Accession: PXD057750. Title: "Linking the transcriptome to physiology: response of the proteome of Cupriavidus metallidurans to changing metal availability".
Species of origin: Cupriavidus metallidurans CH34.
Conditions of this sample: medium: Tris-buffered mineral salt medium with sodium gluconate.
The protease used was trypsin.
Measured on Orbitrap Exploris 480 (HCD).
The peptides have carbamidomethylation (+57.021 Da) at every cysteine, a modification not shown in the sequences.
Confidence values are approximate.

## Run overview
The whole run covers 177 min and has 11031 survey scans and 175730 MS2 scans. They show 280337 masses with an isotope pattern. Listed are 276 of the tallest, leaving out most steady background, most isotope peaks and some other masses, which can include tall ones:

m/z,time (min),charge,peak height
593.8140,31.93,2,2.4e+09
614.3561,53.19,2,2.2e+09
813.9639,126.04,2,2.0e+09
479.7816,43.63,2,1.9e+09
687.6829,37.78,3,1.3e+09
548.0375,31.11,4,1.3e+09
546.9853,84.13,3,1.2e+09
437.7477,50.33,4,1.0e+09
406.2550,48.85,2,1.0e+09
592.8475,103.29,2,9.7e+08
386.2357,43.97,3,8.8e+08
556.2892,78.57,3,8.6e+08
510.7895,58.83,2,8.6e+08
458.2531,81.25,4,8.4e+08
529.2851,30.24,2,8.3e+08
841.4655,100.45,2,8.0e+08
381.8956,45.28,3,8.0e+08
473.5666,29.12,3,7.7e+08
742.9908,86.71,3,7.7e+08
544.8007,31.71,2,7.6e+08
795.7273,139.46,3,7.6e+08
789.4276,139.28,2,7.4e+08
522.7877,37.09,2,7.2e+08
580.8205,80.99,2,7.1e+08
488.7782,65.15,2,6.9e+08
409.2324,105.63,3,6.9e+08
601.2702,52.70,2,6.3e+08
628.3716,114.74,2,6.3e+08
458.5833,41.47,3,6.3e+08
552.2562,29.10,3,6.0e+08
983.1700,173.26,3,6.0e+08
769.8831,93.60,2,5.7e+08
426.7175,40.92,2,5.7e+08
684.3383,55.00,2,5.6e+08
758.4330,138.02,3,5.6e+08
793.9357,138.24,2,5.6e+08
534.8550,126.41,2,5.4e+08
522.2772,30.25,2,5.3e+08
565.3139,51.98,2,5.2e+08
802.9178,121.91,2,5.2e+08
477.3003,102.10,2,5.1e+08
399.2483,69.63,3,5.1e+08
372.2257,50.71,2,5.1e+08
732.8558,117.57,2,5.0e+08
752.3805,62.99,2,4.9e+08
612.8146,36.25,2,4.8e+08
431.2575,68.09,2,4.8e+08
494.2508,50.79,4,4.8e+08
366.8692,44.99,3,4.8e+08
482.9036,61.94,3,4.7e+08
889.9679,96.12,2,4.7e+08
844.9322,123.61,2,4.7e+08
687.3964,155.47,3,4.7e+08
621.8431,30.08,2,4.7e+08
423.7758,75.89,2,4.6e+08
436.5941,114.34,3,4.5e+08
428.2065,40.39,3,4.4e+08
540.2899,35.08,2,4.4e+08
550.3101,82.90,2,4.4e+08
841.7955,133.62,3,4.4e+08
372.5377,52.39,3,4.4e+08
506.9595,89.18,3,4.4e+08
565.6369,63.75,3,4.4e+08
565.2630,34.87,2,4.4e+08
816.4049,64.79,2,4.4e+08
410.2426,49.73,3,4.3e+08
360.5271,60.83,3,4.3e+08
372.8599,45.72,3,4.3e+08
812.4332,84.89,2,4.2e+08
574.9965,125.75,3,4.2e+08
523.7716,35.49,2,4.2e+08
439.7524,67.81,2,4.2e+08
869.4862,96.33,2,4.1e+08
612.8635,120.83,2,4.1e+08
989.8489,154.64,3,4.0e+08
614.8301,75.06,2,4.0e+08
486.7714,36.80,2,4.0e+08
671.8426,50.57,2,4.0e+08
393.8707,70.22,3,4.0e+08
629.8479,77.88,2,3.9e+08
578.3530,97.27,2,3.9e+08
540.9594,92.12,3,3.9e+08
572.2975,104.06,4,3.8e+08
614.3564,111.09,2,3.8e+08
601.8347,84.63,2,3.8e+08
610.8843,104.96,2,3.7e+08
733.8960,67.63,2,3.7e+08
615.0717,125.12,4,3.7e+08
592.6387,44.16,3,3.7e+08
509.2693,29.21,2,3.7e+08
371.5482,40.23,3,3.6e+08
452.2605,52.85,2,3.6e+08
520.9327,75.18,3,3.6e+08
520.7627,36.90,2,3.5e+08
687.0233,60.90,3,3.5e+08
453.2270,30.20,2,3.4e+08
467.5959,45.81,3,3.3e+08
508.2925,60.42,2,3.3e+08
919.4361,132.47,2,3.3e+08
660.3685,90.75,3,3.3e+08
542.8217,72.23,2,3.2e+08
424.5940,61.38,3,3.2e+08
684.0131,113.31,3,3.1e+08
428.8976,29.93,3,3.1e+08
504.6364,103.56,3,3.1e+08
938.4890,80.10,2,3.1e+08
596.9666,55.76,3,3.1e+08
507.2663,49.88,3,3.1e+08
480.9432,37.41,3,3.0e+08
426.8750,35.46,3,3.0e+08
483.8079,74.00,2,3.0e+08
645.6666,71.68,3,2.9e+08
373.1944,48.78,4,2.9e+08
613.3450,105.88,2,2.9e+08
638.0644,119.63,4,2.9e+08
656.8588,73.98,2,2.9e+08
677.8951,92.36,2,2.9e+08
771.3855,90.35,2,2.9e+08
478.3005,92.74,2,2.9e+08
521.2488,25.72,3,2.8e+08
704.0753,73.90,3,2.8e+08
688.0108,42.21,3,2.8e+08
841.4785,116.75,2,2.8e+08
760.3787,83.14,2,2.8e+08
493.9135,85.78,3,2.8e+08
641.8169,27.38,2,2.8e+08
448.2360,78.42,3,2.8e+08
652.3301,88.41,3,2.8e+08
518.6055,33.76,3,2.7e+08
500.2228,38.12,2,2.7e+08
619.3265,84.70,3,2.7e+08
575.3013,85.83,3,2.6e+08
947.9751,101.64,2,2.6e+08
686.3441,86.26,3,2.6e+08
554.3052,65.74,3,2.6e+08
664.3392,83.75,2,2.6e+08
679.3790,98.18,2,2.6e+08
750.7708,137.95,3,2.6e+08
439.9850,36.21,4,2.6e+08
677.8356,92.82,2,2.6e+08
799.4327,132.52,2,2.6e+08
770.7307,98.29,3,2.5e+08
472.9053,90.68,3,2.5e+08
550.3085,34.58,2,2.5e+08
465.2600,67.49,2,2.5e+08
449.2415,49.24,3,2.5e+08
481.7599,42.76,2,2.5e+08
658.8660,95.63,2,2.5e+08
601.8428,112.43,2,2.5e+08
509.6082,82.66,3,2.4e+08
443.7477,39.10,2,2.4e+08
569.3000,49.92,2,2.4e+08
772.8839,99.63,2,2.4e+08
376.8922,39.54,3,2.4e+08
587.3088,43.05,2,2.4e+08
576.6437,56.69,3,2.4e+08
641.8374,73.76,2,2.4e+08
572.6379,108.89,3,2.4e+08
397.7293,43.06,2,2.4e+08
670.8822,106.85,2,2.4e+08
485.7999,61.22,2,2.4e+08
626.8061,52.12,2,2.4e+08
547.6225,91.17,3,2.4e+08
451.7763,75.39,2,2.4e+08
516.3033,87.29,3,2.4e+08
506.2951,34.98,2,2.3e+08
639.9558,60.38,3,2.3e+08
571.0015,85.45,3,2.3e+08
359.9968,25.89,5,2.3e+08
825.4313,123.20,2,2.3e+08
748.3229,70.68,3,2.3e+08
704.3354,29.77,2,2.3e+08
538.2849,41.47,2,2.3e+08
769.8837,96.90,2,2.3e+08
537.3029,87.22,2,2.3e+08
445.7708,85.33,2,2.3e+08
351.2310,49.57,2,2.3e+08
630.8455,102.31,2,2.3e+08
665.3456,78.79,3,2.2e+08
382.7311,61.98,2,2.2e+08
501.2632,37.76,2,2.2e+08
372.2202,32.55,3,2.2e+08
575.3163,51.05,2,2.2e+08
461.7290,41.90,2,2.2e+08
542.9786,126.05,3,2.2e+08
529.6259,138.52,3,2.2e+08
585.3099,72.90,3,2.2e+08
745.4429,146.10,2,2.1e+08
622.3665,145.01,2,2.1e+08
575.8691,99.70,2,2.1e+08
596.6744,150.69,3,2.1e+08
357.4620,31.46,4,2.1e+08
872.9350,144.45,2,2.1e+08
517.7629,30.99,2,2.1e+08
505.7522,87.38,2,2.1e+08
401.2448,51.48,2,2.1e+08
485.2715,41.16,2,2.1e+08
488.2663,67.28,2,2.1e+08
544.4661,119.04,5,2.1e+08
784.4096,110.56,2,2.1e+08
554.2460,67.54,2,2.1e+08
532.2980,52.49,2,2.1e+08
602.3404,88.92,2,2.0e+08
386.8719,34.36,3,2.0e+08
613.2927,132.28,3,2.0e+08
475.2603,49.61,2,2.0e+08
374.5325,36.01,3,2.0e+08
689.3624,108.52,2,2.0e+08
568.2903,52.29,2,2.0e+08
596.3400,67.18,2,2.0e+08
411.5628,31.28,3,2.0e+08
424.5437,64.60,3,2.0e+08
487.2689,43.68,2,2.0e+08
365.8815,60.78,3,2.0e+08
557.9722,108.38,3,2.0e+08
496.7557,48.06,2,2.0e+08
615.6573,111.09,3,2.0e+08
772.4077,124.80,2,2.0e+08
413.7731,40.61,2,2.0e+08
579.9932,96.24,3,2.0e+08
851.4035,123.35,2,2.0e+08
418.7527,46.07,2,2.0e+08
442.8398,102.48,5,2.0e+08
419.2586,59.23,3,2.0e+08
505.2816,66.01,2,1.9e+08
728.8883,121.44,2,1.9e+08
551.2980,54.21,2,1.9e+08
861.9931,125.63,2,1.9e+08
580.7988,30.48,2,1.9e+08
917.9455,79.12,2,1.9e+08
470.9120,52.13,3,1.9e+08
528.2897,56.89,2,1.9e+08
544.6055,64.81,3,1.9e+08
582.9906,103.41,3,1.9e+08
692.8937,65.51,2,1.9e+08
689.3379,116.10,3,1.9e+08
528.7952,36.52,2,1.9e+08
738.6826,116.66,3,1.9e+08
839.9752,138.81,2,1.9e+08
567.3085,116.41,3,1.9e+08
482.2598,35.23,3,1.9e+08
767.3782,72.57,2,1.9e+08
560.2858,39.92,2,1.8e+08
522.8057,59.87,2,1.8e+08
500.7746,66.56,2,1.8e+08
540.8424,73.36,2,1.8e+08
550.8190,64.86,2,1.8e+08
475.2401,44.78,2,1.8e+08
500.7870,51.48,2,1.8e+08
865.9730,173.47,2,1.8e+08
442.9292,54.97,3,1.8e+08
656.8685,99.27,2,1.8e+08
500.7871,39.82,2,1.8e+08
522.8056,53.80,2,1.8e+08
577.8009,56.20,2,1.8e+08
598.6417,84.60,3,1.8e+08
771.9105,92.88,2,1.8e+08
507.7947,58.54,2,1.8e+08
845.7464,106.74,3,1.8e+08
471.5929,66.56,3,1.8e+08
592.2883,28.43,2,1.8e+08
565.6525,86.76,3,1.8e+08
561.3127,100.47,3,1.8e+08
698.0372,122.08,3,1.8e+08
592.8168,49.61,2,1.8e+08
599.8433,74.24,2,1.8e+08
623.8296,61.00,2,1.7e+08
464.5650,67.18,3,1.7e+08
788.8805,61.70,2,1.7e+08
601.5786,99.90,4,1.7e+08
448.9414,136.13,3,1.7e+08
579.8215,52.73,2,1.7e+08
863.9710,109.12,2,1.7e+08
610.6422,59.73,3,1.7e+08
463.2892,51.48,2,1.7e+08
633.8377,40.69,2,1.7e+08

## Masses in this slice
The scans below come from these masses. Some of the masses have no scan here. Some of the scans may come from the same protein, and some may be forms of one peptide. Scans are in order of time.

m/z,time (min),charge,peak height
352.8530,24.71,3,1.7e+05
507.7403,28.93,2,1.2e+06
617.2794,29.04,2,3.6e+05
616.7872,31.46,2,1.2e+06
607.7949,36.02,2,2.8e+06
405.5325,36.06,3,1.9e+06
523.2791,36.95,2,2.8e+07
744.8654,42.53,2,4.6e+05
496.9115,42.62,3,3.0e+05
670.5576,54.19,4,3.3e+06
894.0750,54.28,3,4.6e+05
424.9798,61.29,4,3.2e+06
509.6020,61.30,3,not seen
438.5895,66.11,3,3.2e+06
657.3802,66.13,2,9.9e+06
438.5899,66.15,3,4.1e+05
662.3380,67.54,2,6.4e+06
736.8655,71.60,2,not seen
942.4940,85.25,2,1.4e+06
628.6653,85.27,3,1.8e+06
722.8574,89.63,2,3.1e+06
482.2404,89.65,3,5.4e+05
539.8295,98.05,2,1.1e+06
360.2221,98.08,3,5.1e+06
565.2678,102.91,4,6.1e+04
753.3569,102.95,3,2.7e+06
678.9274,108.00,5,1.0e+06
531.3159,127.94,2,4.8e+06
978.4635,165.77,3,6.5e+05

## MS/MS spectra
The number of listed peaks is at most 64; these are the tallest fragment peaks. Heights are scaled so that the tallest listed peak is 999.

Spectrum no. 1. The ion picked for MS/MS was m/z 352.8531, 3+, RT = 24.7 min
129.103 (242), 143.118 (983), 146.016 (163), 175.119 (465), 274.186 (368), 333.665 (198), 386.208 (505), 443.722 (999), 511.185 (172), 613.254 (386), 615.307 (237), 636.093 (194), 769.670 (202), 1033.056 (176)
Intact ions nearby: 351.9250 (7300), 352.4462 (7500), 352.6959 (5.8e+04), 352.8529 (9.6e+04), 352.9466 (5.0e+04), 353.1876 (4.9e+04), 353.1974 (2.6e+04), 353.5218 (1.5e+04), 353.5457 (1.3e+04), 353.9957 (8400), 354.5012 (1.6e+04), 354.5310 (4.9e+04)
Proposed peptide: GLDRPDEVR [strong]
From: Chromosome partition protein Smc (smc, Q1LNG7)
Ion assignments: 143.118 is a_2 | 175.119 is y_1 | 274.186 is y_2 | 386.208 is y_6++ | 443.722 is y_7++ | 615.307 is y_5

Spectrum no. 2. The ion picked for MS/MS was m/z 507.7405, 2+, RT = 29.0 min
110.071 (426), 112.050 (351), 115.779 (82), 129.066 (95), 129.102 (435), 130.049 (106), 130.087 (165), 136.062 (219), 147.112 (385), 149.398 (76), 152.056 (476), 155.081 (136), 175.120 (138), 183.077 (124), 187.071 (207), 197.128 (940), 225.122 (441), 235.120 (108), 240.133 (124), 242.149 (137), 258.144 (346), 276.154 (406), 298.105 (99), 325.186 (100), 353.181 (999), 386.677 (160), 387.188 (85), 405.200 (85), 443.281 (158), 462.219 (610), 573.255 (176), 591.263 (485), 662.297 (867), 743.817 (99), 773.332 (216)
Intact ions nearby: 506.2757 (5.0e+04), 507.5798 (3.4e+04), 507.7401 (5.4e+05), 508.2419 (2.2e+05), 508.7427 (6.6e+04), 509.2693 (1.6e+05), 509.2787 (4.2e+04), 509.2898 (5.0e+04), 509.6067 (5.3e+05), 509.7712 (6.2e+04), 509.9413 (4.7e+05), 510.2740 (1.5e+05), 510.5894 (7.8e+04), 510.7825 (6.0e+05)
Proposed peptide: [Gln->pyro-Glu]-QLQAEGEEK [very strong]
From: Chromosome partition protein Smc (smc, Q1LNG7)
Ion assignments: 129.102 is y_1-H2O | 130.087 is y_1-NH3 | 147.112 is y_1 | 187.071 is EG internal | 197.128 is a_2 | 225.122 is b_2 | 242.149 is LQ internal | 258.144 is y_2-H2O | 276.154 is y_2 | 325.186 is a_3 | 353.181 is b_3 | 386.677 is y_7-H2O++ | 387.188 is y_3-H2O | 405.200 is y_3 | 462.219 is y_4 | 573.255 is y_5-H2O | 591.263 is y_5 | 662.297 is y_6 | 773.332 is y_7-NH3

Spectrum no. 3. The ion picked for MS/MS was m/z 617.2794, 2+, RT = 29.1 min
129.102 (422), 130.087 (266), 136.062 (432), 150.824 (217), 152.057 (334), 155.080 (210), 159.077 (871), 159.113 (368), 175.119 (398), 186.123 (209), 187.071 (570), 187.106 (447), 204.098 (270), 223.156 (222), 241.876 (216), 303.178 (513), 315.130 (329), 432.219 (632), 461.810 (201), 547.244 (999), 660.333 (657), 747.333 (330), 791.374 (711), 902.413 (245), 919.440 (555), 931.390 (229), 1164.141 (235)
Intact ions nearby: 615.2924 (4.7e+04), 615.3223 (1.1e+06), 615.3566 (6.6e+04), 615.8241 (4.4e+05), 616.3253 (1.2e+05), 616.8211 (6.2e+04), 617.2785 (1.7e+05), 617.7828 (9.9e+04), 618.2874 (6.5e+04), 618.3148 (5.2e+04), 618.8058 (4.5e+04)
Proposed peptide: DAQQMLN[Deamidated]EQR [very strong]
From: Chromosome partition protein Smc (smc, Q1LNG7)
Ion assignments: 159.077 is a_2 | 175.119 is y_1 | 187.071 is b_2 | 303.178 is y_2 | 315.130 is b_3 | 432.219 is y_3 | 547.244 is y_4 | 660.333 is y_5 | 791.374 is y_6 | 902.413 is y_7-NH3 | 919.440 is y_7 | 931.390 is b_8

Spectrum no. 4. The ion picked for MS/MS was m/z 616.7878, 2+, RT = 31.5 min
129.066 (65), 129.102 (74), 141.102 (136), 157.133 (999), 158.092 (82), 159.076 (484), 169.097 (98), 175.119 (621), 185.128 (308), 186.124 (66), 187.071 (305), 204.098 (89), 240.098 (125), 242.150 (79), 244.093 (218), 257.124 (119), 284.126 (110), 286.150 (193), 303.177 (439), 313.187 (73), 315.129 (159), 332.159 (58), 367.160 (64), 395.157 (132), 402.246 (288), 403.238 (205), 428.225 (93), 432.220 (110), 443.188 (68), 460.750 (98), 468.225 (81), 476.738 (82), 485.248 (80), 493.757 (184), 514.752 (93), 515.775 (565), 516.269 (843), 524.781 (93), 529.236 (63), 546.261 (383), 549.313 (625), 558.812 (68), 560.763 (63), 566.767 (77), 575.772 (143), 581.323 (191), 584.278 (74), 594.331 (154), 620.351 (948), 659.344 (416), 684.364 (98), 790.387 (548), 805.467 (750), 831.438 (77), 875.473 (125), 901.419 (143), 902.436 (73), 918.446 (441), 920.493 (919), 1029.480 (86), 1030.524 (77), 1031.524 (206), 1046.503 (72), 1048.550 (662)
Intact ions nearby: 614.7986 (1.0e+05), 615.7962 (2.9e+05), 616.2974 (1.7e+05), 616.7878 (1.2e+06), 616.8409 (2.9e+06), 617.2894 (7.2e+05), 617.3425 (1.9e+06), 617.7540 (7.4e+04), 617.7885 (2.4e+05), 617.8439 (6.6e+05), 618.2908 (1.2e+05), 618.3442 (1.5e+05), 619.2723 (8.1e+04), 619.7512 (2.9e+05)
Against scan 3, the neutral mass is about 0.98 Da lighter. The peaks in common include that scan's b_2, b_3, y_1, y_2 and y_3. Shifted by that mass: that scan's y_4 to 546.261, y_5 to 659.344, y_6 to 790.387, y_7 to 918.446.
Proposed peptide: DAQQMLNEQR [very strong]
From: Chromosome partition protein Smc (smc, Q1LNG7)
Ion assignments: 158.092 is y_1-NH3 | 159.076 is a_2 | 175.119 is y_1 | 187.071 is b_2 | 286.150 is y_2-NH3 | 303.177 is y_2 | 315.129 is b_3 | 432.220 is y_3 | 443.188 is b_4 | 514.752 is y_8-H2O++ | 529.236 is y_4-NH3 | 546.261 is y_4 | 659.344 is y_5 | 790.387 is y_6 | 901.419 is y_7-NH3 | 918.446 is y_7 | 1029.480 is y_8-NH3 | 1046.503 is y_8

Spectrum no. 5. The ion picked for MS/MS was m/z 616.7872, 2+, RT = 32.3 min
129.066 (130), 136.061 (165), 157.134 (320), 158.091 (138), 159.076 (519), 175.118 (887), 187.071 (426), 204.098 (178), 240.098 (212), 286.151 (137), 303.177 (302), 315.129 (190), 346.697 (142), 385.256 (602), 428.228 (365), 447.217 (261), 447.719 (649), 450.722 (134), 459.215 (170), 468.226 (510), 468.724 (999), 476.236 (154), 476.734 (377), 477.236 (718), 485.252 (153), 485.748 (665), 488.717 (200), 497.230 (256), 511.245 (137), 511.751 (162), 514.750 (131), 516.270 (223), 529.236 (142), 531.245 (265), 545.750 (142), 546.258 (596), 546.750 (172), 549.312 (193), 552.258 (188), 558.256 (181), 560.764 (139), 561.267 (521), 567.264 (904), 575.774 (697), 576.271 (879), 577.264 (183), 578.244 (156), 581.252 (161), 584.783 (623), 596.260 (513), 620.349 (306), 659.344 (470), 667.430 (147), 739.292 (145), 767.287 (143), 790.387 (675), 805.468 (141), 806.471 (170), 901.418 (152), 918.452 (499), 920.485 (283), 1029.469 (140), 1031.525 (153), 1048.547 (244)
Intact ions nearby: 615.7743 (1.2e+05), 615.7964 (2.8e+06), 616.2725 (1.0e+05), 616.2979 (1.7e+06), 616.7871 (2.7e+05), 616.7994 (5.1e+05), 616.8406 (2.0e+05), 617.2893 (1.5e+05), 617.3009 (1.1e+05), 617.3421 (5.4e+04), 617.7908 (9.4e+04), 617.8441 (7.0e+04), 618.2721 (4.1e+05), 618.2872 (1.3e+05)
Same precursor as scan 4. The peaks in common include that scan's b_2, b_3, y_1, y_2, y_4, y_5, y_6 and y_7.
Proposed peptide: DAQQMLNEQR [very strong]
From: Chromosome partition protein Smc (smc, Q1LNG7)
Ion assignments: 158.091 is y_1-NH3 | 159.076 is a_2 | 175.118 is y_1 | 187.071 is b_2 | 286.151 is y_2-NH3 | 303.177 is y_2 | 315.129 is b_3 | 450.722 is y_7-H2O++ | 514.750 is y_8-H2O++ | 529.236 is y_4-NH3 | 546.258 is y_4 | 659.344 is y_5 | 790.387 is y_6 | 901.418 is y_7-NH3 | 918.452 is y_7 | 1029.469 is y_8-NH3

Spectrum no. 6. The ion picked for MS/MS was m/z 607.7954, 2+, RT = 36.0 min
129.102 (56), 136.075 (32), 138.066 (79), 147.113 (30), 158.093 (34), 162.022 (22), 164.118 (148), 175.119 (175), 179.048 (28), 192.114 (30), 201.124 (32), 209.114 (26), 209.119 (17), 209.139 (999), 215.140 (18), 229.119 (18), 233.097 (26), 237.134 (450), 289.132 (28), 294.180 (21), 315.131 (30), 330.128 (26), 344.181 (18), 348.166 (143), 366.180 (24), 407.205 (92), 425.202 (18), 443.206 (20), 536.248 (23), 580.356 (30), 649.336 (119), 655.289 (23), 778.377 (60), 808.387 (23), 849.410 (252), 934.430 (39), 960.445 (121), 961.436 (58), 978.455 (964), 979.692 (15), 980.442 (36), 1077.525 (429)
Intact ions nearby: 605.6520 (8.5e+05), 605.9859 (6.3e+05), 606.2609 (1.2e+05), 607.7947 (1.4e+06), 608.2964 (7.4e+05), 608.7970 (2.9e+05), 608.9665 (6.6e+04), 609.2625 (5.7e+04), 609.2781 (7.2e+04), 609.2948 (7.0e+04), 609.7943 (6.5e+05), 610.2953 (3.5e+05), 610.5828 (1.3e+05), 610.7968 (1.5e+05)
Proposed peptide: HVEAELETMR [very strong]
From: Chromosome partition protein Smc (smc, Q1LNG7)
Ion assignments: 158.093 is y_1-NH3 | 175.119 is y_1 | 201.124 is VE-CO internal | 209.139 is a_2 | 229.119 is VE internal | 233.097 is TM internal | 237.134 is b_2 | 289.132 is y_2-NH3 | 330.128 is EAE internal | 344.181 is LET internal | 348.166 is b_3-H2O | 366.180 is b_3 | 407.205 is y_3 | 425.202 is y_7++ | 536.248 is y_4 | 649.336 is y_5 | 778.377 is y_6 | 808.387 is b_7 | 849.410 is y_7 | 960.445 is y_8-H2O | 961.436 is y_8-NH3 | 978.455 is y_8 | 1077.525 is y_9

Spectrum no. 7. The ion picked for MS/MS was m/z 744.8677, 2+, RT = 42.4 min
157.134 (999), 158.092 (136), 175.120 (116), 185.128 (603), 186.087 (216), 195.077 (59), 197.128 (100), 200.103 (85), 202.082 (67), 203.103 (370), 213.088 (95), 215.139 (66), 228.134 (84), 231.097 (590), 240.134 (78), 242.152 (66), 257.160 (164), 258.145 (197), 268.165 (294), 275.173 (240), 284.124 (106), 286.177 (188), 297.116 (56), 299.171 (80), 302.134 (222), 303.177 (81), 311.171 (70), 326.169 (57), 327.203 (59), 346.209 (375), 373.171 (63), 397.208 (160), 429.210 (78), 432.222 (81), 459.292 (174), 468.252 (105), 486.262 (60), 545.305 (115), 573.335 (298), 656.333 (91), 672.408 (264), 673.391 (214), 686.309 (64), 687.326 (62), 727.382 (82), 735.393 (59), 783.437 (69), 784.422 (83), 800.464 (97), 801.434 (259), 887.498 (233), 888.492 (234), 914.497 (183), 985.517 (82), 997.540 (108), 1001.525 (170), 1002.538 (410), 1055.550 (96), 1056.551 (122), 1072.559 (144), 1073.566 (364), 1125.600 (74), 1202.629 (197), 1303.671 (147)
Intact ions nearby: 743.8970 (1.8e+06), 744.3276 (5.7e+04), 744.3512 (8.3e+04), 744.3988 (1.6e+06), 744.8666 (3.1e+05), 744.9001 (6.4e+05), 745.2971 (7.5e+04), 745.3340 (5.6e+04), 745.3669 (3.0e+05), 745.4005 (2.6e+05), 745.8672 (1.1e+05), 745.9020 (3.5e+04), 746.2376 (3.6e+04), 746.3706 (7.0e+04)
Proposed peptide: NANQM[Oxidation]LQQLEQR [strong]
From: Chromosome partition protein Smc (smc, Q1LNG7)
Ion assignments: 158.092 is a_2 | 175.120 is y_1 | 186.087 is b_2 | 303.177 is y_2 | 432.222 is y_3 | 545.305 is y_4 | 656.333 is y_5-NH3 | 801.434 is y_6 | 914.497 is y_7 | 997.540 is y_8-CH4SO | 1125.600 is y_9-CH4SO
Further peaks fit a co-eluting peptide: ALTEANSQVNLAQK/2 at m/z 743.90, with 185.128 is b_2 | 275.173 is y_2 | 286.177 is b_3 | 346.209 is y_3 | 459.292 is y_4 | 573.335 is y_5 | 672.408 is y_6 | 800.464 is y_7 | 887.498 is y_8

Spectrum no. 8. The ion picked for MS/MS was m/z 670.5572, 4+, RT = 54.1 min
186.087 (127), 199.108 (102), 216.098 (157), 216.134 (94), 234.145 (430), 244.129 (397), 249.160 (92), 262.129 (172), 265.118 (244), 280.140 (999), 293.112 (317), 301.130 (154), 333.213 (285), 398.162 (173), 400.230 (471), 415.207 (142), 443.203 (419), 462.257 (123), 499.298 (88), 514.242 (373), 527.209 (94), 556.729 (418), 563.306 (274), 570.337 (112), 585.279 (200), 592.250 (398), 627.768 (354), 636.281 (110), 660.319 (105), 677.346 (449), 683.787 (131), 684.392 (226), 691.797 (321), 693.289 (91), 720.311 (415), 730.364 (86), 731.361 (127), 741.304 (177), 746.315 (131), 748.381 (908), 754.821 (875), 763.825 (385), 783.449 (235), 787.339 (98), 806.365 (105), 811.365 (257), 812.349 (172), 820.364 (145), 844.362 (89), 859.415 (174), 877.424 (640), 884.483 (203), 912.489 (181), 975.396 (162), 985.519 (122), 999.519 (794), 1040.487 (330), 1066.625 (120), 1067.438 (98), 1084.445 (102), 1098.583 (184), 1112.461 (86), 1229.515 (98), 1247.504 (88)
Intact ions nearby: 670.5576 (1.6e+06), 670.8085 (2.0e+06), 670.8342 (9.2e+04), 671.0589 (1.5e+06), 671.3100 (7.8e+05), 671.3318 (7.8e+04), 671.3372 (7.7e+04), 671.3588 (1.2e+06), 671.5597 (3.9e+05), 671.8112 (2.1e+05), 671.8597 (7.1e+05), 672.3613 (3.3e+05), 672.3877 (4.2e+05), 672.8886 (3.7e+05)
Proposed peptide: AAHYAASDGMHAAQGSLYEANTEVSK [very strong]
From: Chromosome partition protein Smc (smc, Q1LNG7)
Ion assignments: 186.087 is QG internal | 216.098 is NT internal | 216.134 is y_2-H2O | 234.145 is y_2 | 262.129 is b_3-H2O | 265.118 is YE-CO internal | 280.140 is b_3 | 293.112 is YE internal | 301.130 is HY internal | 333.213 is y_3 | 415.207 is a_4 | 443.203 is b_4 | 462.257 is y_4 | 514.242 is b_5 | 556.729 is b_11++ | 563.306 is y_5 | 585.279 is b_6 | 592.250 is b_12++ | 627.768 is b_13++ | 660.319 is y_6-NH3 | 677.346 is y_6 | 691.797 is b_14++ | 720.311 is b_15++ | 730.364 is y_7-H2O | 731.361 is y_7-NH3 | 748.381 is y_7 | 754.821 is b_16-H2O++ | 763.825 is b_16++ | 787.339 is b_8 | 811.365 is b_17-H2O++ | 820.364 is b_17++ | 844.362 is b_9 | 859.415 is y_8-H2O | 877.424 is y_8 | 975.396 is b_10 | 1040.487 is y_9 | 1112.461 is b_11
Further peaks fit a co-eluting peptide: SGVVSEVNAVPGAR/2 at m/z 671.36, with 244.129 is b_3 | 400.230 is y_4 | 499.298 is y_5 | 570.337 is y_6 | 783.449 is y_8 | 912.489 is y_9 | 999.519 is y_10 | 1098.583 is y_11

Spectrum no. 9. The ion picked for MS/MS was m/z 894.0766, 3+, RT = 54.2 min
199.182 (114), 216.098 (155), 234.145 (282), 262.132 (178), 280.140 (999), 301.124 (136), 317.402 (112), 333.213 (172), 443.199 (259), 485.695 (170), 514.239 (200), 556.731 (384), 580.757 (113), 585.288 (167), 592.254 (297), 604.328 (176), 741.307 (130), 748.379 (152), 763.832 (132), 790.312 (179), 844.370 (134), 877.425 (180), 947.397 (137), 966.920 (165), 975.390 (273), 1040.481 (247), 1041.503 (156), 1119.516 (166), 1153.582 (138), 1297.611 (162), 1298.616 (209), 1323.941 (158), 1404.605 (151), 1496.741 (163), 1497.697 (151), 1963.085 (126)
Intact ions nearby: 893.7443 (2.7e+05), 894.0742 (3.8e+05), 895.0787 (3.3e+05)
Proposed peptide: AAHYAASDGMHAAQGSLYEANTEVSK picked at isotope +1 [very strong]
From: Chromosome partition protein Smc (smc, Q1LNG7)
Ion assignments: 216.098 is NT internal | 234.145 is y_2 | 262.132 is b_3-H2O | 280.140 is b_3 | 333.213 is y_3 | 443.199 is b_4 | 514.239 is b_5 | 556.731 is b_11++ | 585.288 is b_6 | 592.254 is b_12++ | 748.379 is y_7 | 763.832 is b_16++ | 844.370 is b_9 | 877.425 is y_8 | 947.397 is a_10 | 975.390 is b_10 | 1040.481 is y_9 | 1153.582 is y_10 | 1297.611 is y_12 | 1298.616 is y_12 M+1 | 1496.741 is y_14

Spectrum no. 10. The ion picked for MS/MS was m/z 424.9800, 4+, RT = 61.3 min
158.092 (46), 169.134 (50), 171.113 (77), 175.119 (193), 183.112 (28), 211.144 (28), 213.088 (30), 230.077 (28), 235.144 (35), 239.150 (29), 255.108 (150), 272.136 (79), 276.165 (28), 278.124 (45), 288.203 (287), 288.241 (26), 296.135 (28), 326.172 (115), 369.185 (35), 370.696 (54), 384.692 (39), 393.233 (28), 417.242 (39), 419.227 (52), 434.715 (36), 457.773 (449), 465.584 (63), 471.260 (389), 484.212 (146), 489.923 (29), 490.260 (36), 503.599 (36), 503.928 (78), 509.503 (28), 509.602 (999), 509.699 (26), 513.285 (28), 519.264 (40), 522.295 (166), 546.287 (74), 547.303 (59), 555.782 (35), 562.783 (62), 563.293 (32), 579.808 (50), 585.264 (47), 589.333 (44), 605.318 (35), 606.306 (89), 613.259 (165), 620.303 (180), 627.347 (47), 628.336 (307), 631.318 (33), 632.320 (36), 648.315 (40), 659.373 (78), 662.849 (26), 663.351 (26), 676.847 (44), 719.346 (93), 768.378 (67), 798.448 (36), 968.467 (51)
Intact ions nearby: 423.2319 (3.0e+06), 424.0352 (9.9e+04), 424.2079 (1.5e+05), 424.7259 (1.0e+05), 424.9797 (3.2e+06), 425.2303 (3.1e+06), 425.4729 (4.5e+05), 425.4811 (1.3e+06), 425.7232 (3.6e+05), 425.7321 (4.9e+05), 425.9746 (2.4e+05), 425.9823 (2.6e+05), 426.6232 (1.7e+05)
Proposed peptide: GLDRPDEVRLEELR [very strong]
From: Chromosome partition protein Smc (smc, Q1LNG7)
Ion assignments: 158.092 is y_1-NH3 | 171.113 is b_2 | 175.119 is y_1 | 213.088 is PD internal | 272.136 is DR internal | 288.203 is y_2 | 369.185 is DRP internal | 417.242 is y_3 | 419.227 is y_10+++ | 457.773 is y_7++ | 471.260 is y_11+++ | 484.212 is DRPD internal | 509.602 is y_12+++ | 513.285 is y_8-H2O++ | 522.295 is y_8++ | 546.287 is y_4 | 579.808 is y_9++ | 628.336 is y_10++ | 632.320 is b_11-NH3++ | 659.373 is y_5 | 798.448 is y_6-NH3

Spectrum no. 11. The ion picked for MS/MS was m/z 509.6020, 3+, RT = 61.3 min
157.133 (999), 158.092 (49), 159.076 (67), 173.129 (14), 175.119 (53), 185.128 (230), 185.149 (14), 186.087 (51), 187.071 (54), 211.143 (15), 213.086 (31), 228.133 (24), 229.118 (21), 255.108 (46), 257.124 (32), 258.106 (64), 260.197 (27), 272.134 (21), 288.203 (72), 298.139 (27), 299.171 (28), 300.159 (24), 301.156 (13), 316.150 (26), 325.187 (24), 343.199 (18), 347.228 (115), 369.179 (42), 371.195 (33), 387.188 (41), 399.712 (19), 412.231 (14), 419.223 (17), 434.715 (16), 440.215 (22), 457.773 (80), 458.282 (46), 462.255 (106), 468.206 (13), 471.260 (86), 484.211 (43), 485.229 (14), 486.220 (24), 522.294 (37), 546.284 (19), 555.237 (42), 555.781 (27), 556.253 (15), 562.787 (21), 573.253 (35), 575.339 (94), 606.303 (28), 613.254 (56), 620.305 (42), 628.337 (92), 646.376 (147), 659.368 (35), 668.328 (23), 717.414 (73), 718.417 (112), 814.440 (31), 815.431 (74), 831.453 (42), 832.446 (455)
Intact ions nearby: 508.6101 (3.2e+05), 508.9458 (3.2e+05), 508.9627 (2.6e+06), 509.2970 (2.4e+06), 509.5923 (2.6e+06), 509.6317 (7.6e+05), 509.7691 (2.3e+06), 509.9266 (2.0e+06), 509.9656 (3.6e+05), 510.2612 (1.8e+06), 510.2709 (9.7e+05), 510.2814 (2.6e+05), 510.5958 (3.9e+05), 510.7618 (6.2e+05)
Compared with scan 10, the neutral mass is about 170.11 Da lighter. The peaks in common include that scan's y_2, y_4, y_5, y_7++, y_8++, y_10++, y_10+++ and y_11+++.
Proposed peptide: DRPDEVRLEELR [very strong]
From: Chromosome partition protein Smc (smc, Q1LNG7)
Ion assignments: 158.092 is y_1-NH3 | 175.119 is y_1 | 255.108 is b_2-NH3 | 272.134 is b_2 | 288.203 is y_2 | 419.223 is y_10+++ | 434.715 is b_7++ | 457.773 is y_7++ | 471.260 is y_11+++ | 484.211 is b_4 | 522.294 is y_8++ | 546.284 is y_4 | 555.781 is b_9++ | 613.254 is b_5 | 620.305 is b_10++ | 628.337 is y_10++ | 659.368 is y_5 | 668.328 is b_11-NH3++

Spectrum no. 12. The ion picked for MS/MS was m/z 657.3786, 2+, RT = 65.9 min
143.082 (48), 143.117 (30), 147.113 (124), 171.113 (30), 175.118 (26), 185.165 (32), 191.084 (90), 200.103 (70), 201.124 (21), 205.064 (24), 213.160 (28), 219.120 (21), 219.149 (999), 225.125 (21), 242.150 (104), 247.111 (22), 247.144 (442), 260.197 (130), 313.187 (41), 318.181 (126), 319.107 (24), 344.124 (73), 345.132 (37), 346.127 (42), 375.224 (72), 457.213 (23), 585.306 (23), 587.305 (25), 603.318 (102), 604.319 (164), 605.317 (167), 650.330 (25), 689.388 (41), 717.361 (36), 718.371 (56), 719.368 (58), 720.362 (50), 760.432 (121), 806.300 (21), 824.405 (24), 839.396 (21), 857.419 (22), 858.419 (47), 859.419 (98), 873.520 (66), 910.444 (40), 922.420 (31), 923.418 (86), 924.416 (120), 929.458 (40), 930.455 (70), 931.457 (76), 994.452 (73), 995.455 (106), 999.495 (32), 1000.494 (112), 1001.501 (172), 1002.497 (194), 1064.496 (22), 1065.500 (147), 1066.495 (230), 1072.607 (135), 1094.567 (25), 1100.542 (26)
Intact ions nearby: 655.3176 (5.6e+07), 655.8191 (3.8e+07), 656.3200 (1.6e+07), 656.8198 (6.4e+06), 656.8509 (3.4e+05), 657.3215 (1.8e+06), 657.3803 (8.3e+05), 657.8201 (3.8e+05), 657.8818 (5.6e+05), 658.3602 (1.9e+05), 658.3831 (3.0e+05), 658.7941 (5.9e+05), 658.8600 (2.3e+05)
Proposed peptide: LQAQIAALTTQR [strong]
From: Chromosome partition protein Smc (smc, Q1LNG7)
Ion assignments: 175.118 is y_1 | 225.125 is b_2-NH3 | 242.150 is b_2 | 313.187 is b_3 | 689.388 is y_6 | 760.432 is y_7 | 873.520 is y_8 | 1072.607 is y_10

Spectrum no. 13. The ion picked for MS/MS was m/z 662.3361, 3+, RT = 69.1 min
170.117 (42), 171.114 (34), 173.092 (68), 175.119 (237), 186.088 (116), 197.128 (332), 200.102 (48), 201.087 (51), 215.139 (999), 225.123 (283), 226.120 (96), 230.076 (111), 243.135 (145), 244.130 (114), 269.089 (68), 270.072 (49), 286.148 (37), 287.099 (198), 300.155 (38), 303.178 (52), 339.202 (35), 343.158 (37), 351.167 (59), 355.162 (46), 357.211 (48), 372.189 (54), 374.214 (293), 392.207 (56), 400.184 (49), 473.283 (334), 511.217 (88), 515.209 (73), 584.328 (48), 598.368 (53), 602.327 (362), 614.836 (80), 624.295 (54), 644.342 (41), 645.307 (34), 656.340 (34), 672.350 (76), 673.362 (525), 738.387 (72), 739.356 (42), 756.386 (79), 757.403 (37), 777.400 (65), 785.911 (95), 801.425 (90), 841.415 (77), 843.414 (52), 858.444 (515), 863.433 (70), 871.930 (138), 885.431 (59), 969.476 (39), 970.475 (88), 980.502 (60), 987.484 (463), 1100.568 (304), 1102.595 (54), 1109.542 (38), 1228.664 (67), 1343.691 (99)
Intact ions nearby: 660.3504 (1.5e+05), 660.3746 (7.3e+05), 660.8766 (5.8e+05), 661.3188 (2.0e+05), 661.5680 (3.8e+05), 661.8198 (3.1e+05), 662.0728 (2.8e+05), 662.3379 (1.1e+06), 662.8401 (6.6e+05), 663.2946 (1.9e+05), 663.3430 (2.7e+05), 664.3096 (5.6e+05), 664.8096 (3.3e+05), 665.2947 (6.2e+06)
Proposed peptide: ELGN[Deamidated]NLDKLEGQAEVAQR [strong]
From: Chromosome partition protein Smc (smc, Q1LNG7)
Ion assignments: 171.114 is LG internal | 173.092 is AE-CO internal | 175.119 is y_1 | 186.088 is GQ internal | 200.102 is QA internal | 201.087 is AE internal | 215.139 is a_2 | 225.123 is b_2-H2O | 230.076 is N[Deamidated]N internal | 243.135 is b_2 | 244.130 is DK internal | 286.148 is y_2-NH3 | 287.099 is GN[Deamidated]N internal | 300.155 is b_3 | 303.178 is y_2 | 343.158 is N[Deamidated]NL internal | 357.211 is LDK internal | 374.214 is y_3 | 392.207 is y_7-H2O++ | 400.184 is LGN[Deamidated]N internal | 473.283 is y_4 | 511.217 is b_5-H2O | 602.327 is y_5 | 614.836 is y_11++ | 624.295 is b_6-H2O | 672.350 is y_12++ | 673.362 is y_6 | 777.400 is y_14-NH3++ | 785.911 is y_14++ | 801.425 is y_7 | 841.415 is y_8-NH3 | 858.444 is y_8 | 871.930 is y_16++ | 885.431 is b_8 | 969.476 is y_9-H2O | 980.502 is b_9-H2O | 987.484 is y_9 | 1100.568 is y_10 | 1109.542 is b_10-H2O | 1228.664 is y_11 | 1343.691 is y_12

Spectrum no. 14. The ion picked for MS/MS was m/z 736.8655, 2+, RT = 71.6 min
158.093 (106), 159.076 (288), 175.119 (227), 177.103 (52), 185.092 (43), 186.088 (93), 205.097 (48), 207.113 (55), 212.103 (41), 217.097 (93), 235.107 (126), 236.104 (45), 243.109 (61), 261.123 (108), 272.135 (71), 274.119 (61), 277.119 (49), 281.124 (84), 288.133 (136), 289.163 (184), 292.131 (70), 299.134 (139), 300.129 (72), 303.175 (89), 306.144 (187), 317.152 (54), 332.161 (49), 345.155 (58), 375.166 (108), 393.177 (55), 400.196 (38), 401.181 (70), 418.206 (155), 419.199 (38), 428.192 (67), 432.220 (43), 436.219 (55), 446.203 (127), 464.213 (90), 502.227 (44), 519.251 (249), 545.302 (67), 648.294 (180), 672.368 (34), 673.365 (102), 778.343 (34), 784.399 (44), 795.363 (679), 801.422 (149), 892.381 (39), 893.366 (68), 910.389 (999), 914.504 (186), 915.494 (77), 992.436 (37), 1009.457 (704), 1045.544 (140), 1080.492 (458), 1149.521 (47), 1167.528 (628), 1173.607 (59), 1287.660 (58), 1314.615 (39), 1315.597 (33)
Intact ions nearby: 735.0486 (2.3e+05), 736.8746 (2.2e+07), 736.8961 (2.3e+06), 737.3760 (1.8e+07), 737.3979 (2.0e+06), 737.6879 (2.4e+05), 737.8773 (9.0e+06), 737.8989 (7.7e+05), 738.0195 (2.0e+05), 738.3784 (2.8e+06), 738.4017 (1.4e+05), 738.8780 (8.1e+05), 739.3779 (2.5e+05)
Against scan 7, this peptide measures about 16.00 Da lighter. Recurring here: that scan's b_2, y_1, y_2, y_3, y_4, y_6 and y_7.
Proposed peptide: NANQMLQQLEQR [very strong]
From: Chromosome partition protein Smc (smc, Q1LNG7)
Ion assignments: 158.093 is a_2 | 175.119 is y_1 | 186.088 is b_2 | 272.135 is a_3 | 300.129 is b_3 | 303.175 is y_2 | 400.196 is a_4 | 428.192 is b_4 | 432.220 is y_3 | 545.302 is y_4 | 673.365 is y_5 | 784.399 is y_6-NH3 | 801.422 is y_6 | 914.504 is y_7 | 1045.544 is y_8 | 1173.607 is y_9 | 1287.660 is y_10
Further peaks fit a co-eluting peptide: TGFSAVDFETENR/2 at m/z 736.84, with 159.076 is b_2 | 289.163 is y_2 | 306.144 is b_3 | 393.177 is b_4 | 418.206 is y_3 | 464.213 is b_5 | 519.251 is y_4 | 648.294 is y_5 | 795.363 is y_6 | 910.389 is y_7 | 1009.457 is y_8 | 1080.492 is y_9 | 1167.528 is y_10

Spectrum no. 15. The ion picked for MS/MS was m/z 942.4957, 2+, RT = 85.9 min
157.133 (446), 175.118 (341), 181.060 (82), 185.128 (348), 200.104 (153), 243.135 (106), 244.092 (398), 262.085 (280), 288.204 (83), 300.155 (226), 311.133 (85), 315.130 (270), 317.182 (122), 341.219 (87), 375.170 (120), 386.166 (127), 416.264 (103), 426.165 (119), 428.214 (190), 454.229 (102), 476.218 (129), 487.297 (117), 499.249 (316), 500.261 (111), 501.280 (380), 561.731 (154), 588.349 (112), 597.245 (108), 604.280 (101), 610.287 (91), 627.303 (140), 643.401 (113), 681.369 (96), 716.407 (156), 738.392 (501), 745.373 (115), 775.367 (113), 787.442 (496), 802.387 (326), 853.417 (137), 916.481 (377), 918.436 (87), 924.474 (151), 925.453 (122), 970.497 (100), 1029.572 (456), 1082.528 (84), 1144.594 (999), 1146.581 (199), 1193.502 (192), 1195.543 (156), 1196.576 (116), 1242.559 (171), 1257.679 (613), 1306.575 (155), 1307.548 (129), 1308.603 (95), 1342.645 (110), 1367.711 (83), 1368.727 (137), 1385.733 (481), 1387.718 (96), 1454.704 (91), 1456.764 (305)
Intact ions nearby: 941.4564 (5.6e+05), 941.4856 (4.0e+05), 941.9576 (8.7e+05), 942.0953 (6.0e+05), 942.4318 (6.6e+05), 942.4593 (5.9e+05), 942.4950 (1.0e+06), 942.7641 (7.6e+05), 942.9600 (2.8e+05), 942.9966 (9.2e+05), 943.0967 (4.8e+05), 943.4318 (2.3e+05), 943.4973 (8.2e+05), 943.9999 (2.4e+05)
Proposed peptide: AIDQAQIDLEAQTAQLR [very strong]
From: Chromosome partition protein Smc (smc, Q1LNG7)
Ion assignments: 157.133 is a_2 | 175.118 is y_1 | 185.128 is b_2 | 200.104 is QA internal | 243.135 is LE internal | 244.092 is DQ internal | 288.204 is y_2 | 300.155 is b_3 | 315.130 is DQA internal | 416.264 is y_3 | 428.214 is b_4 | 487.297 is y_4 | 499.249 is b_5 | 588.349 is y_5 | 610.287 is b_6-NH3 | 627.303 is b_6 | 716.407 is y_6 | 787.442 is y_7 | 916.481 is y_8 | 1029.572 is y_9 | 1144.594 is y_10 | 1257.679 is y_11 | 1367.711 is y_12-H2O | 1368.727 is y_12-NH3 | 1385.733 is y_12 | 1456.764 is y_13

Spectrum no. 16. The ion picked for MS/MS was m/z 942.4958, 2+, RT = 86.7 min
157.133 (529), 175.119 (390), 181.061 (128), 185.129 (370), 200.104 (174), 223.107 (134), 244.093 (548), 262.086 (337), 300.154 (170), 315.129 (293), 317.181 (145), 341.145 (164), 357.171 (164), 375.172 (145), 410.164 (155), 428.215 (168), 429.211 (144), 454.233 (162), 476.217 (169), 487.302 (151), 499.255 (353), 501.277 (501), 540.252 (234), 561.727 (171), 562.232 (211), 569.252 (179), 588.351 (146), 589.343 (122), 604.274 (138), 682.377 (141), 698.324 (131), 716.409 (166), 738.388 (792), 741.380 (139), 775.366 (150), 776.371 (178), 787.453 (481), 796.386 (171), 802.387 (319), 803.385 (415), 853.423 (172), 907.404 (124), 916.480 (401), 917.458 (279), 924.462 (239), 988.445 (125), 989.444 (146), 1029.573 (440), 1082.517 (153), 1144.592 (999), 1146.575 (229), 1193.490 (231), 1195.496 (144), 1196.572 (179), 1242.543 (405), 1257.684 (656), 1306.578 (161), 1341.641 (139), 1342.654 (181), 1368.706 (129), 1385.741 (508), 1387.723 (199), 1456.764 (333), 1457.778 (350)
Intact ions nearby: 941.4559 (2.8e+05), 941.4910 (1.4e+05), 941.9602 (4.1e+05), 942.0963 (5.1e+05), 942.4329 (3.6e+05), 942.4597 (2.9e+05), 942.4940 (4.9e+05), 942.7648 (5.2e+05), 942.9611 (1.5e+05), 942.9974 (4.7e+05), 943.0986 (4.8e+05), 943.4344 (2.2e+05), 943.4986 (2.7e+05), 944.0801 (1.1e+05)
Same precursor as scan 15. Shared peaks include scan 15's y_6, y_7, y_8, y_9, y_10, y_11, y_12 and y_13.
Proposed peptide: AIDQAQIDLEAQTAQLR [very strong]
From: Chromosome partition protein Smc (smc, Q1LNG7)
Ion assignments: 157.133 is a_2 | 175.119 is y_1 | 185.129 is b_2 | 300.154 is b_3 | 315.129 is DQA internal | 428.215 is b_4 | 429.211 is QTAQ internal | 487.302 is y_4 | 499.255 is b_5 | 588.351 is y_5 | 716.409 is y_6 | 787.453 is y_7 | 916.480 is y_8 | 1029.573 is y_9 | 1144.592 is y_10 | 1257.684 is y_11 | 1368.706 is y_12-NH3 | 1385.741 is y_12 | 1456.764 is y_13 | 1457.778 is y_13 M+1

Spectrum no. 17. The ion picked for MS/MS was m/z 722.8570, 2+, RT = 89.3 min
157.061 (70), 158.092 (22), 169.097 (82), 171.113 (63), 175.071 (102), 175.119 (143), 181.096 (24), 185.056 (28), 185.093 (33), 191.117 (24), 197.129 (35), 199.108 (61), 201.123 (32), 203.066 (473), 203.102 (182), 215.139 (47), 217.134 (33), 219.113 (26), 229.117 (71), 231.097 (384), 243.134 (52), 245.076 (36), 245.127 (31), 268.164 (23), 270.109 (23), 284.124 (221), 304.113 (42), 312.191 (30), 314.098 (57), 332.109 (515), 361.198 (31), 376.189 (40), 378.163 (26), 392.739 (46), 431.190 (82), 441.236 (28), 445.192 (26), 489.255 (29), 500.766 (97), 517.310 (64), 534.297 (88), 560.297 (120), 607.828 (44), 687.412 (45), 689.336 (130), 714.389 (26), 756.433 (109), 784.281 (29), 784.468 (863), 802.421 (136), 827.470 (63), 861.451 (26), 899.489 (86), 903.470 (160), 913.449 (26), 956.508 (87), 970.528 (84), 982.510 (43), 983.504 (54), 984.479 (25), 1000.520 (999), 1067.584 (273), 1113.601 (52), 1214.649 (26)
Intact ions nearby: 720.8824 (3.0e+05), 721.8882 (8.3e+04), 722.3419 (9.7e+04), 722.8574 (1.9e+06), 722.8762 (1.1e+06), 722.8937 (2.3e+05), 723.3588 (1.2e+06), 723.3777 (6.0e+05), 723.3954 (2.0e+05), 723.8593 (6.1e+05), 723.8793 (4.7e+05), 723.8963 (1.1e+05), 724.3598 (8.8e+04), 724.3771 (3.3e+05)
Proposed peptide: SDELPTLEAQWR [very strong]
From: Chromosome partition protein Smc (smc, Q1LNG7)
Ion assignments: 158.092 is y_1-NH3 | 171.113 is PT-CO internal | 175.071 is a_2 | 175.119 is y_1 | 181.096 is PT-H2O internal | 185.056 is b_2-H2O | 197.129 is TL-H2O internal | 199.108 is PT internal | 203.066 is b_2 | 215.139 is TL internal | 243.134 is EL internal | 245.076 is DE internal | 304.113 is a_3 | 312.191 is LPT internal | 314.098 is b_3-H2O | 332.109 is b_3 | 361.198 is y_2 | 441.236 is ELPT internal | 445.192 is b_4 | 489.255 is y_3 | 500.766 is y_8++ | 560.297 is y_4 | 689.336 is y_5 | 802.421 is y_6 | 903.470 is y_7 | 982.510 is y_8-H2O | 1000.520 is y_8 | 1113.601 is y_9
Further peaks fit a co-eluting peptide: TEFPADPGLTGALR/2 at m/z 722.88, with 231.097 is b_2 | 378.163 is b_3 | 517.310 is y_5 | 687.412 is y_7 | 784.468 is y_8 | 899.489 is y_9 | 970.528 is y_10 | 1067.584 is y_11 | 1214.649 is y_12

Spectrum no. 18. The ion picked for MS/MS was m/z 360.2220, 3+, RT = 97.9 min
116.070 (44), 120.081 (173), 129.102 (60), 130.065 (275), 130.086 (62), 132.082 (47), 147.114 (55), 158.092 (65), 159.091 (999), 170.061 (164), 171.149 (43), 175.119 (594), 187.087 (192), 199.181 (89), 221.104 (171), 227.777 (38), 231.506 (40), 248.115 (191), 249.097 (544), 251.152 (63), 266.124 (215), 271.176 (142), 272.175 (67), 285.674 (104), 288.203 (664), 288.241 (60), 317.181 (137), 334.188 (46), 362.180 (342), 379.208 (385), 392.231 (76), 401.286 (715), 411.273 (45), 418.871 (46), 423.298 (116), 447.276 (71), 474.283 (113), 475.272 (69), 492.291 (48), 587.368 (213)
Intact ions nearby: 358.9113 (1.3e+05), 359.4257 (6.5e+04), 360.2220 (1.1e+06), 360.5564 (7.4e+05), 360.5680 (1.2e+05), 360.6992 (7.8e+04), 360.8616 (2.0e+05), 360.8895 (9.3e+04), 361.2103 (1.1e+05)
Proposed peptide: QHLLWLLR [very strong]
From: Chromosome partition protein Smc (smc, Q1LNG7)
Ion assignments: 158.092 is y_1-NH3 | 159.091 is imm W | 175.119 is y_1 | 248.115 is b_2-H2O | 249.097 is b_2-NH3 | 251.152 is HL internal | 266.124 is b_2 | 271.176 is y_2-NH3 | 285.674 is y_4-NH3++ | 288.203 is y_2 | 362.180 is b_3-NH3 | 379.208 is b_3 | 401.286 is y_3 | 474.283 is b_4-H2O | 492.291 is b_4 | 587.368 is y_4

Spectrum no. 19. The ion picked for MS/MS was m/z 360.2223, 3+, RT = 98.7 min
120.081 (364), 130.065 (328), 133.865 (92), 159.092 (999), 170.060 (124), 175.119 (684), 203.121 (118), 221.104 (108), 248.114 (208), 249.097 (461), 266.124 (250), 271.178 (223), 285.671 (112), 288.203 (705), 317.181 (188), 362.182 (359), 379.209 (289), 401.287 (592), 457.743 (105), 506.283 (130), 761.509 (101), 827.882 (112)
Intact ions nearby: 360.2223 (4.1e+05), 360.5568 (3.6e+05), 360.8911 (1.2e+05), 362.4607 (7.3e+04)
Same precursor as scan 18. The peaks in common include that scan's b_2, b_3, y_1, y_2 and y_3.
Proposed peptide: QHLLWLLR [very strong]
From: Chromosome partition protein Smc (smc, Q1LNG7)
Ion assignments: 159.092 is imm W | 175.119 is y_1 | 248.114 is b_2-H2O | 249.097 is b_2-NH3 | 266.124 is b_2 | 271.178 is y_2-NH3 | 285.671 is y_4-NH3++ | 288.203 is y_2 | 362.182 is b_3-NH3 | 379.209 is b_3 | 401.287 is y_3

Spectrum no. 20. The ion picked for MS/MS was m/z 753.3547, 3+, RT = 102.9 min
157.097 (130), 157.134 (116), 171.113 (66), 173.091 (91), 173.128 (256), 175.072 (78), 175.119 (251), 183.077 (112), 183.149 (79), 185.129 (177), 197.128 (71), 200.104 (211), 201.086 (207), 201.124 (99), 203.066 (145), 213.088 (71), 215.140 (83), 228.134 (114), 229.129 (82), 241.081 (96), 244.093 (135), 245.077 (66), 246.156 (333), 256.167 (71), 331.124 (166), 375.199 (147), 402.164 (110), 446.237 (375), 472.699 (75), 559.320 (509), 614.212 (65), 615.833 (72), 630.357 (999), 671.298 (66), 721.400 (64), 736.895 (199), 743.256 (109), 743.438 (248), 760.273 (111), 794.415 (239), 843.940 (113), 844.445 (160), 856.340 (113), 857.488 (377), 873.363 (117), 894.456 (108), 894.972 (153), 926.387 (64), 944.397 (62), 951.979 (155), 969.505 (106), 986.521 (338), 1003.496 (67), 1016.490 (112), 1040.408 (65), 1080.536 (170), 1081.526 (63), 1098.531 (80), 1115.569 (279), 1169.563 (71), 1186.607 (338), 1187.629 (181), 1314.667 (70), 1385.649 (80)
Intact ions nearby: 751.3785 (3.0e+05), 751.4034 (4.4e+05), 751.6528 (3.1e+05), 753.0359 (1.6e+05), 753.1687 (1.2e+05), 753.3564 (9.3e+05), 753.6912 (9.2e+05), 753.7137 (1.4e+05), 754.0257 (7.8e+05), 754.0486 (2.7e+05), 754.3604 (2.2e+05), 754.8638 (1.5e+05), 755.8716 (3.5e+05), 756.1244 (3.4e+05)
Proposed peptide: SDQANDELAQAEENLALAEAR [very strong]
From: Chromosome partition protein Smc (smc, Q1LNG7)
Ion assignments: 157.134 is LA-CO internal | 173.091 is AE-CO internal | 175.072 is a_2 | 175.119 is y_1 | 183.077 is AE-H2O internal | 185.129 is LA internal | 200.104 is QA internal | 201.086 is AE internal | 203.066 is b_2 | 228.134 is NL internal | 229.129 is y_2-NH3 | 244.093 is DQ internal | 245.077 is DE internal | 246.156 is y_2 | 256.167 is ALA internal | 331.124 is b_3 | 375.199 is y_3 | 402.164 is b_4 | 446.237 is y_4 | 559.320 is y_5 | 614.212 is b_6-NH3 | 630.357 is y_6 | 743.438 is y_7 | 760.273 is b_7 | 856.340 is b_8-NH3 | 857.488 is y_8 | 873.363 is b_8 | 926.387 is b_9-H2O | 944.397 is b_9 | 969.505 is y_9-NH3 | 986.521 is y_9 | 1115.569 is y_10 | 1186.607 is y_11 | 1314.667 is y_12

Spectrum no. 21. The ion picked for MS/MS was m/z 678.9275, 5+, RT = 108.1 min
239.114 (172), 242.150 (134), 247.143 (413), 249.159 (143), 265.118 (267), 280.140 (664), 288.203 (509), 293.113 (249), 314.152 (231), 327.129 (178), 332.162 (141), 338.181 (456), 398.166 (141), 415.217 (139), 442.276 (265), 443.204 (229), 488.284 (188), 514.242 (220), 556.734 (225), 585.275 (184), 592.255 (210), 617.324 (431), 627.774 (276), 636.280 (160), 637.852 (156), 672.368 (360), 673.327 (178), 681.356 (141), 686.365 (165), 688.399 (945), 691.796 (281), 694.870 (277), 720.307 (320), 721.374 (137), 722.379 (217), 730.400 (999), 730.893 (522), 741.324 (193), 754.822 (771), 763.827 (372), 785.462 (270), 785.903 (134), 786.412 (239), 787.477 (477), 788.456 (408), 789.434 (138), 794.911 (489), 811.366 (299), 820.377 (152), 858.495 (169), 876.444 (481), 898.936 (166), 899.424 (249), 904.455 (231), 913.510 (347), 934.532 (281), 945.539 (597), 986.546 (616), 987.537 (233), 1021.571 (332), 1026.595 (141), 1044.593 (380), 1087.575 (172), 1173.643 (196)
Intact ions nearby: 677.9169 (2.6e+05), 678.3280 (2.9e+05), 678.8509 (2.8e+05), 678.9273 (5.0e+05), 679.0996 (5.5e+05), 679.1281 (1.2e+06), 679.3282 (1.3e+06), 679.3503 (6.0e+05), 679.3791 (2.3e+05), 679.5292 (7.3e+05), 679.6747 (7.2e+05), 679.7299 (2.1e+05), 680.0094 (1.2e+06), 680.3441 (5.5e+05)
Relative to scan 8, this peptide measures about 711.40 Da heavier. Recurring here: scan 8's b_6, b_11++, b_12++, b_13++, b_14++, b_15++, b_16++ and b_17++. Shifted by that mass: scan 8's y_2 to 945.539 (y_8 here), y_3 to 1044.593 (y_9 here), y_4 to 1173.643 (y_10 here).
Proposed peptide: AAHYAASDGMHAAQGSLYEANTEVSKLEAEIR [very strong]
From: Chromosome partition protein Smc (smc, Q1LNG7)
Ion assignments: 265.118 is YE-CO internal | 280.140 is b_3 | 288.203 is y_2 | 293.113 is YE internal | 443.204 is b_4 | 488.284 is y_4 | 514.242 is b_5 | 556.734 is b_11++ | 585.275 is b_6 | 592.255 is b_12++ | 617.324 is y_5 | 627.774 is b_13++ | 637.852 is y_11++ | 686.365 is y_12-NH3++ | 691.796 is b_14++ | 694.870 is y_12++ | 720.307 is b_15++ | 721.374 is y_13-H2O++ | 730.400 is y_6 | 754.822 is b_16-H2O++ | 763.827 is b_16++ | 785.903 is y_14-H2O++ | 786.412 is y_14-NH3++ | 794.911 is y_14++ | 811.366 is b_17-H2O++ | 820.377 is b_17++ | 858.495 is y_7 | 876.444 is y_15++ | 945.539 is y_8 | 1026.595 is y_9-H2O | 1044.593 is y_9 | 1173.643 is y_10

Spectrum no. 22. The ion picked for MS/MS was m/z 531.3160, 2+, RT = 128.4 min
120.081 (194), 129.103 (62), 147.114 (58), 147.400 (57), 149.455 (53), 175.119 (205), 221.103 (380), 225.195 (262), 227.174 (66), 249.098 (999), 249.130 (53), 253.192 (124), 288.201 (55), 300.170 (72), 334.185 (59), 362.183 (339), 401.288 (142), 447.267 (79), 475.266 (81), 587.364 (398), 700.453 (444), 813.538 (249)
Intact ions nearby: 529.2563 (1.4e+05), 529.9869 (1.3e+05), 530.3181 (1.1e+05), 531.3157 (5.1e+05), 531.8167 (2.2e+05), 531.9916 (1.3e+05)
Relative to scan 18, the neutral mass is about 17.03 Da lighter. The peaks in common include scan 18's y_1, y_2, y_3 and y_4. Moved by the same mass: that scan's b_2 to 249.098, b_3 to 362.183, b_4 to 475.266.
Proposed peptide: [Gln->pyro-Glu]-QHLLWLLR [very strong]
From: Chromosome partition protein Smc (smc, Q1LNG7)
Ion assignments: 175.119 is y_1 | 221.103 is a_2 | 227.174 is LL internal | 249.098 is b_2 | 288.201 is y_2 | 300.170 is LW internal | 334.185 is a_3 | 362.183 is b_3 | 401.288 is y_3 | 475.266 is b_4 | 587.364 is y_4 | 700.453 is y_5 | 813.538 is y_6

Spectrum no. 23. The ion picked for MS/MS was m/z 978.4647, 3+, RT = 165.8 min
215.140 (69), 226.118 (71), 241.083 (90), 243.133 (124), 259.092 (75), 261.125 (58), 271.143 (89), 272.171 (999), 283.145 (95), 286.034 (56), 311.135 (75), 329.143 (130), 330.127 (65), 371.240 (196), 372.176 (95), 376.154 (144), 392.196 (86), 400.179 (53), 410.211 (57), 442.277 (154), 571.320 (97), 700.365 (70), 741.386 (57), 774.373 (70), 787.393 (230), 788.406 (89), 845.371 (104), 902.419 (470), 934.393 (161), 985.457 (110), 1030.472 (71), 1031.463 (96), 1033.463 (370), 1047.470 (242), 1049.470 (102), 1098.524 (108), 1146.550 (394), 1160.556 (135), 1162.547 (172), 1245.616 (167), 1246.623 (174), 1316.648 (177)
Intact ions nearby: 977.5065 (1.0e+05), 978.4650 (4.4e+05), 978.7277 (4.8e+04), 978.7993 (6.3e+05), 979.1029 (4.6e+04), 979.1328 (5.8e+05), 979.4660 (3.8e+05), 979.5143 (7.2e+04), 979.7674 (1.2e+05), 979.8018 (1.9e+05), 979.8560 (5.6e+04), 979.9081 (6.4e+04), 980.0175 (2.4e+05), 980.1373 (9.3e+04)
Proposed peptide: M[Oxidation]DLTEQEALLEEAQAVLMDSEEAVPR [very strong]
From: Chromosome partition protein Smc (smc, Q1LNG7)
Ion assignments: 215.140 is LT internal | 241.083 is EE-H2O internal | 243.133 is LE internal | 259.092 is EE internal | 271.143 is AQA internal | 272.171 is y_2 | 311.135 is QEA-H2O internal | 329.143 is QEA internal | 371.240 is y_3 | 372.176 is LEE internal | 376.154 is b_3 | 442.277 is y_4 | 571.320 is y_5 | 700.365 is y_6 | 787.393 is y_7 | 902.419 is y_8 | 934.393 is b_8 | 1033.463 is y_9 | 1047.470 is b_9 | 1146.550 is y_10 | 1160.556 is b_10 | 1245.616 is y_11 | 1246.623 is y_11 M+1 | 1316.648 is y_12

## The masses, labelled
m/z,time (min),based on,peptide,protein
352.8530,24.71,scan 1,GLDRPDEVR,smc
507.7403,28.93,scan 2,[Gln->pyro-Glu]-QLQAEGEEK,smc
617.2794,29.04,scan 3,DAQQMLN[Deamidated]EQR,smc
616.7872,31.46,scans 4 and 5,DAQQMLNEQR,smc
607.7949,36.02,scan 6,HVEAELETMR,smc
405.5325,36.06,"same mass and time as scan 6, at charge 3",HVEAELETMR,smc
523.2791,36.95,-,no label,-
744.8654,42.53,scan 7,NANQM[Oxidation]LQQLEQR,smc
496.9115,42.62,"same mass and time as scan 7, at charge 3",NANQM[Oxidation]LQQLEQR,smc
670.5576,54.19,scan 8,AAHYAASDGMHAAQGSLYEANTEVSK,smc
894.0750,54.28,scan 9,AAHYAASDGMHAAQGSLYEANTEVSK picked at isotope +1,smc
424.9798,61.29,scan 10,GLDRPDEVRLEELR,smc
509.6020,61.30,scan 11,DRPDEVRLEELR,smc
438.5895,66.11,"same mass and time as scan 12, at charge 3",LQAQIAALTTQR,smc
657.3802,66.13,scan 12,LQAQIAALTTQR,smc
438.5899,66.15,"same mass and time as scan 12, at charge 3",LQAQIAALTTQR,smc
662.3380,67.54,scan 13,ELGN[Deamidated]NLDKLEGQAEVAQR,smc
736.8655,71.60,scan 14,NANQMLQQLEQR,smc
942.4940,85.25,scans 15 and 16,AIDQAQIDLEAQTAQLR,smc
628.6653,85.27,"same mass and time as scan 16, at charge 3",AIDQAQIDLEAQTAQLR,smc
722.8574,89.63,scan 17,SDELPTLEAQWR,smc
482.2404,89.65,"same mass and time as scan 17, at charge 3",SDELPTLEAQWR,smc
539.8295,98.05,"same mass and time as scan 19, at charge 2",QHLLWLLR,smc
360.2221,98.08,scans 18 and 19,QHLLWLLR,smc
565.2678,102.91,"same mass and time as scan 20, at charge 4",SDQANDELAQAEENLALAEAR,smc
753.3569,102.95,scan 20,SDQANDELAQAEENLALAEAR,smc
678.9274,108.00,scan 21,AAHYAASDGMHAAQGSLYEANTEVSKLEAEIR,smc
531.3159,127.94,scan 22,[Gln->pyro-Glu]-QHLLWLLR,smc
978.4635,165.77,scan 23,M[Oxidation]DLTEQEALLEEAQAVLMDSEEAVPR,smc

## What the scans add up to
- Scans 1, 2, 3, 4, 5, 6, 7, 8, 9, 10, 11, 12, 13, 14, 15, 16, 17, 18, 19, 20, 21, 22 and 23: 16 peptides of Chromosome partition protein Smc (smc, Q1LNG7). These scans cover residues 200-217, 220-236, 250-308, 317-328, 335-355, 367-388, 407-418 and 428-467 of its 1171 residues.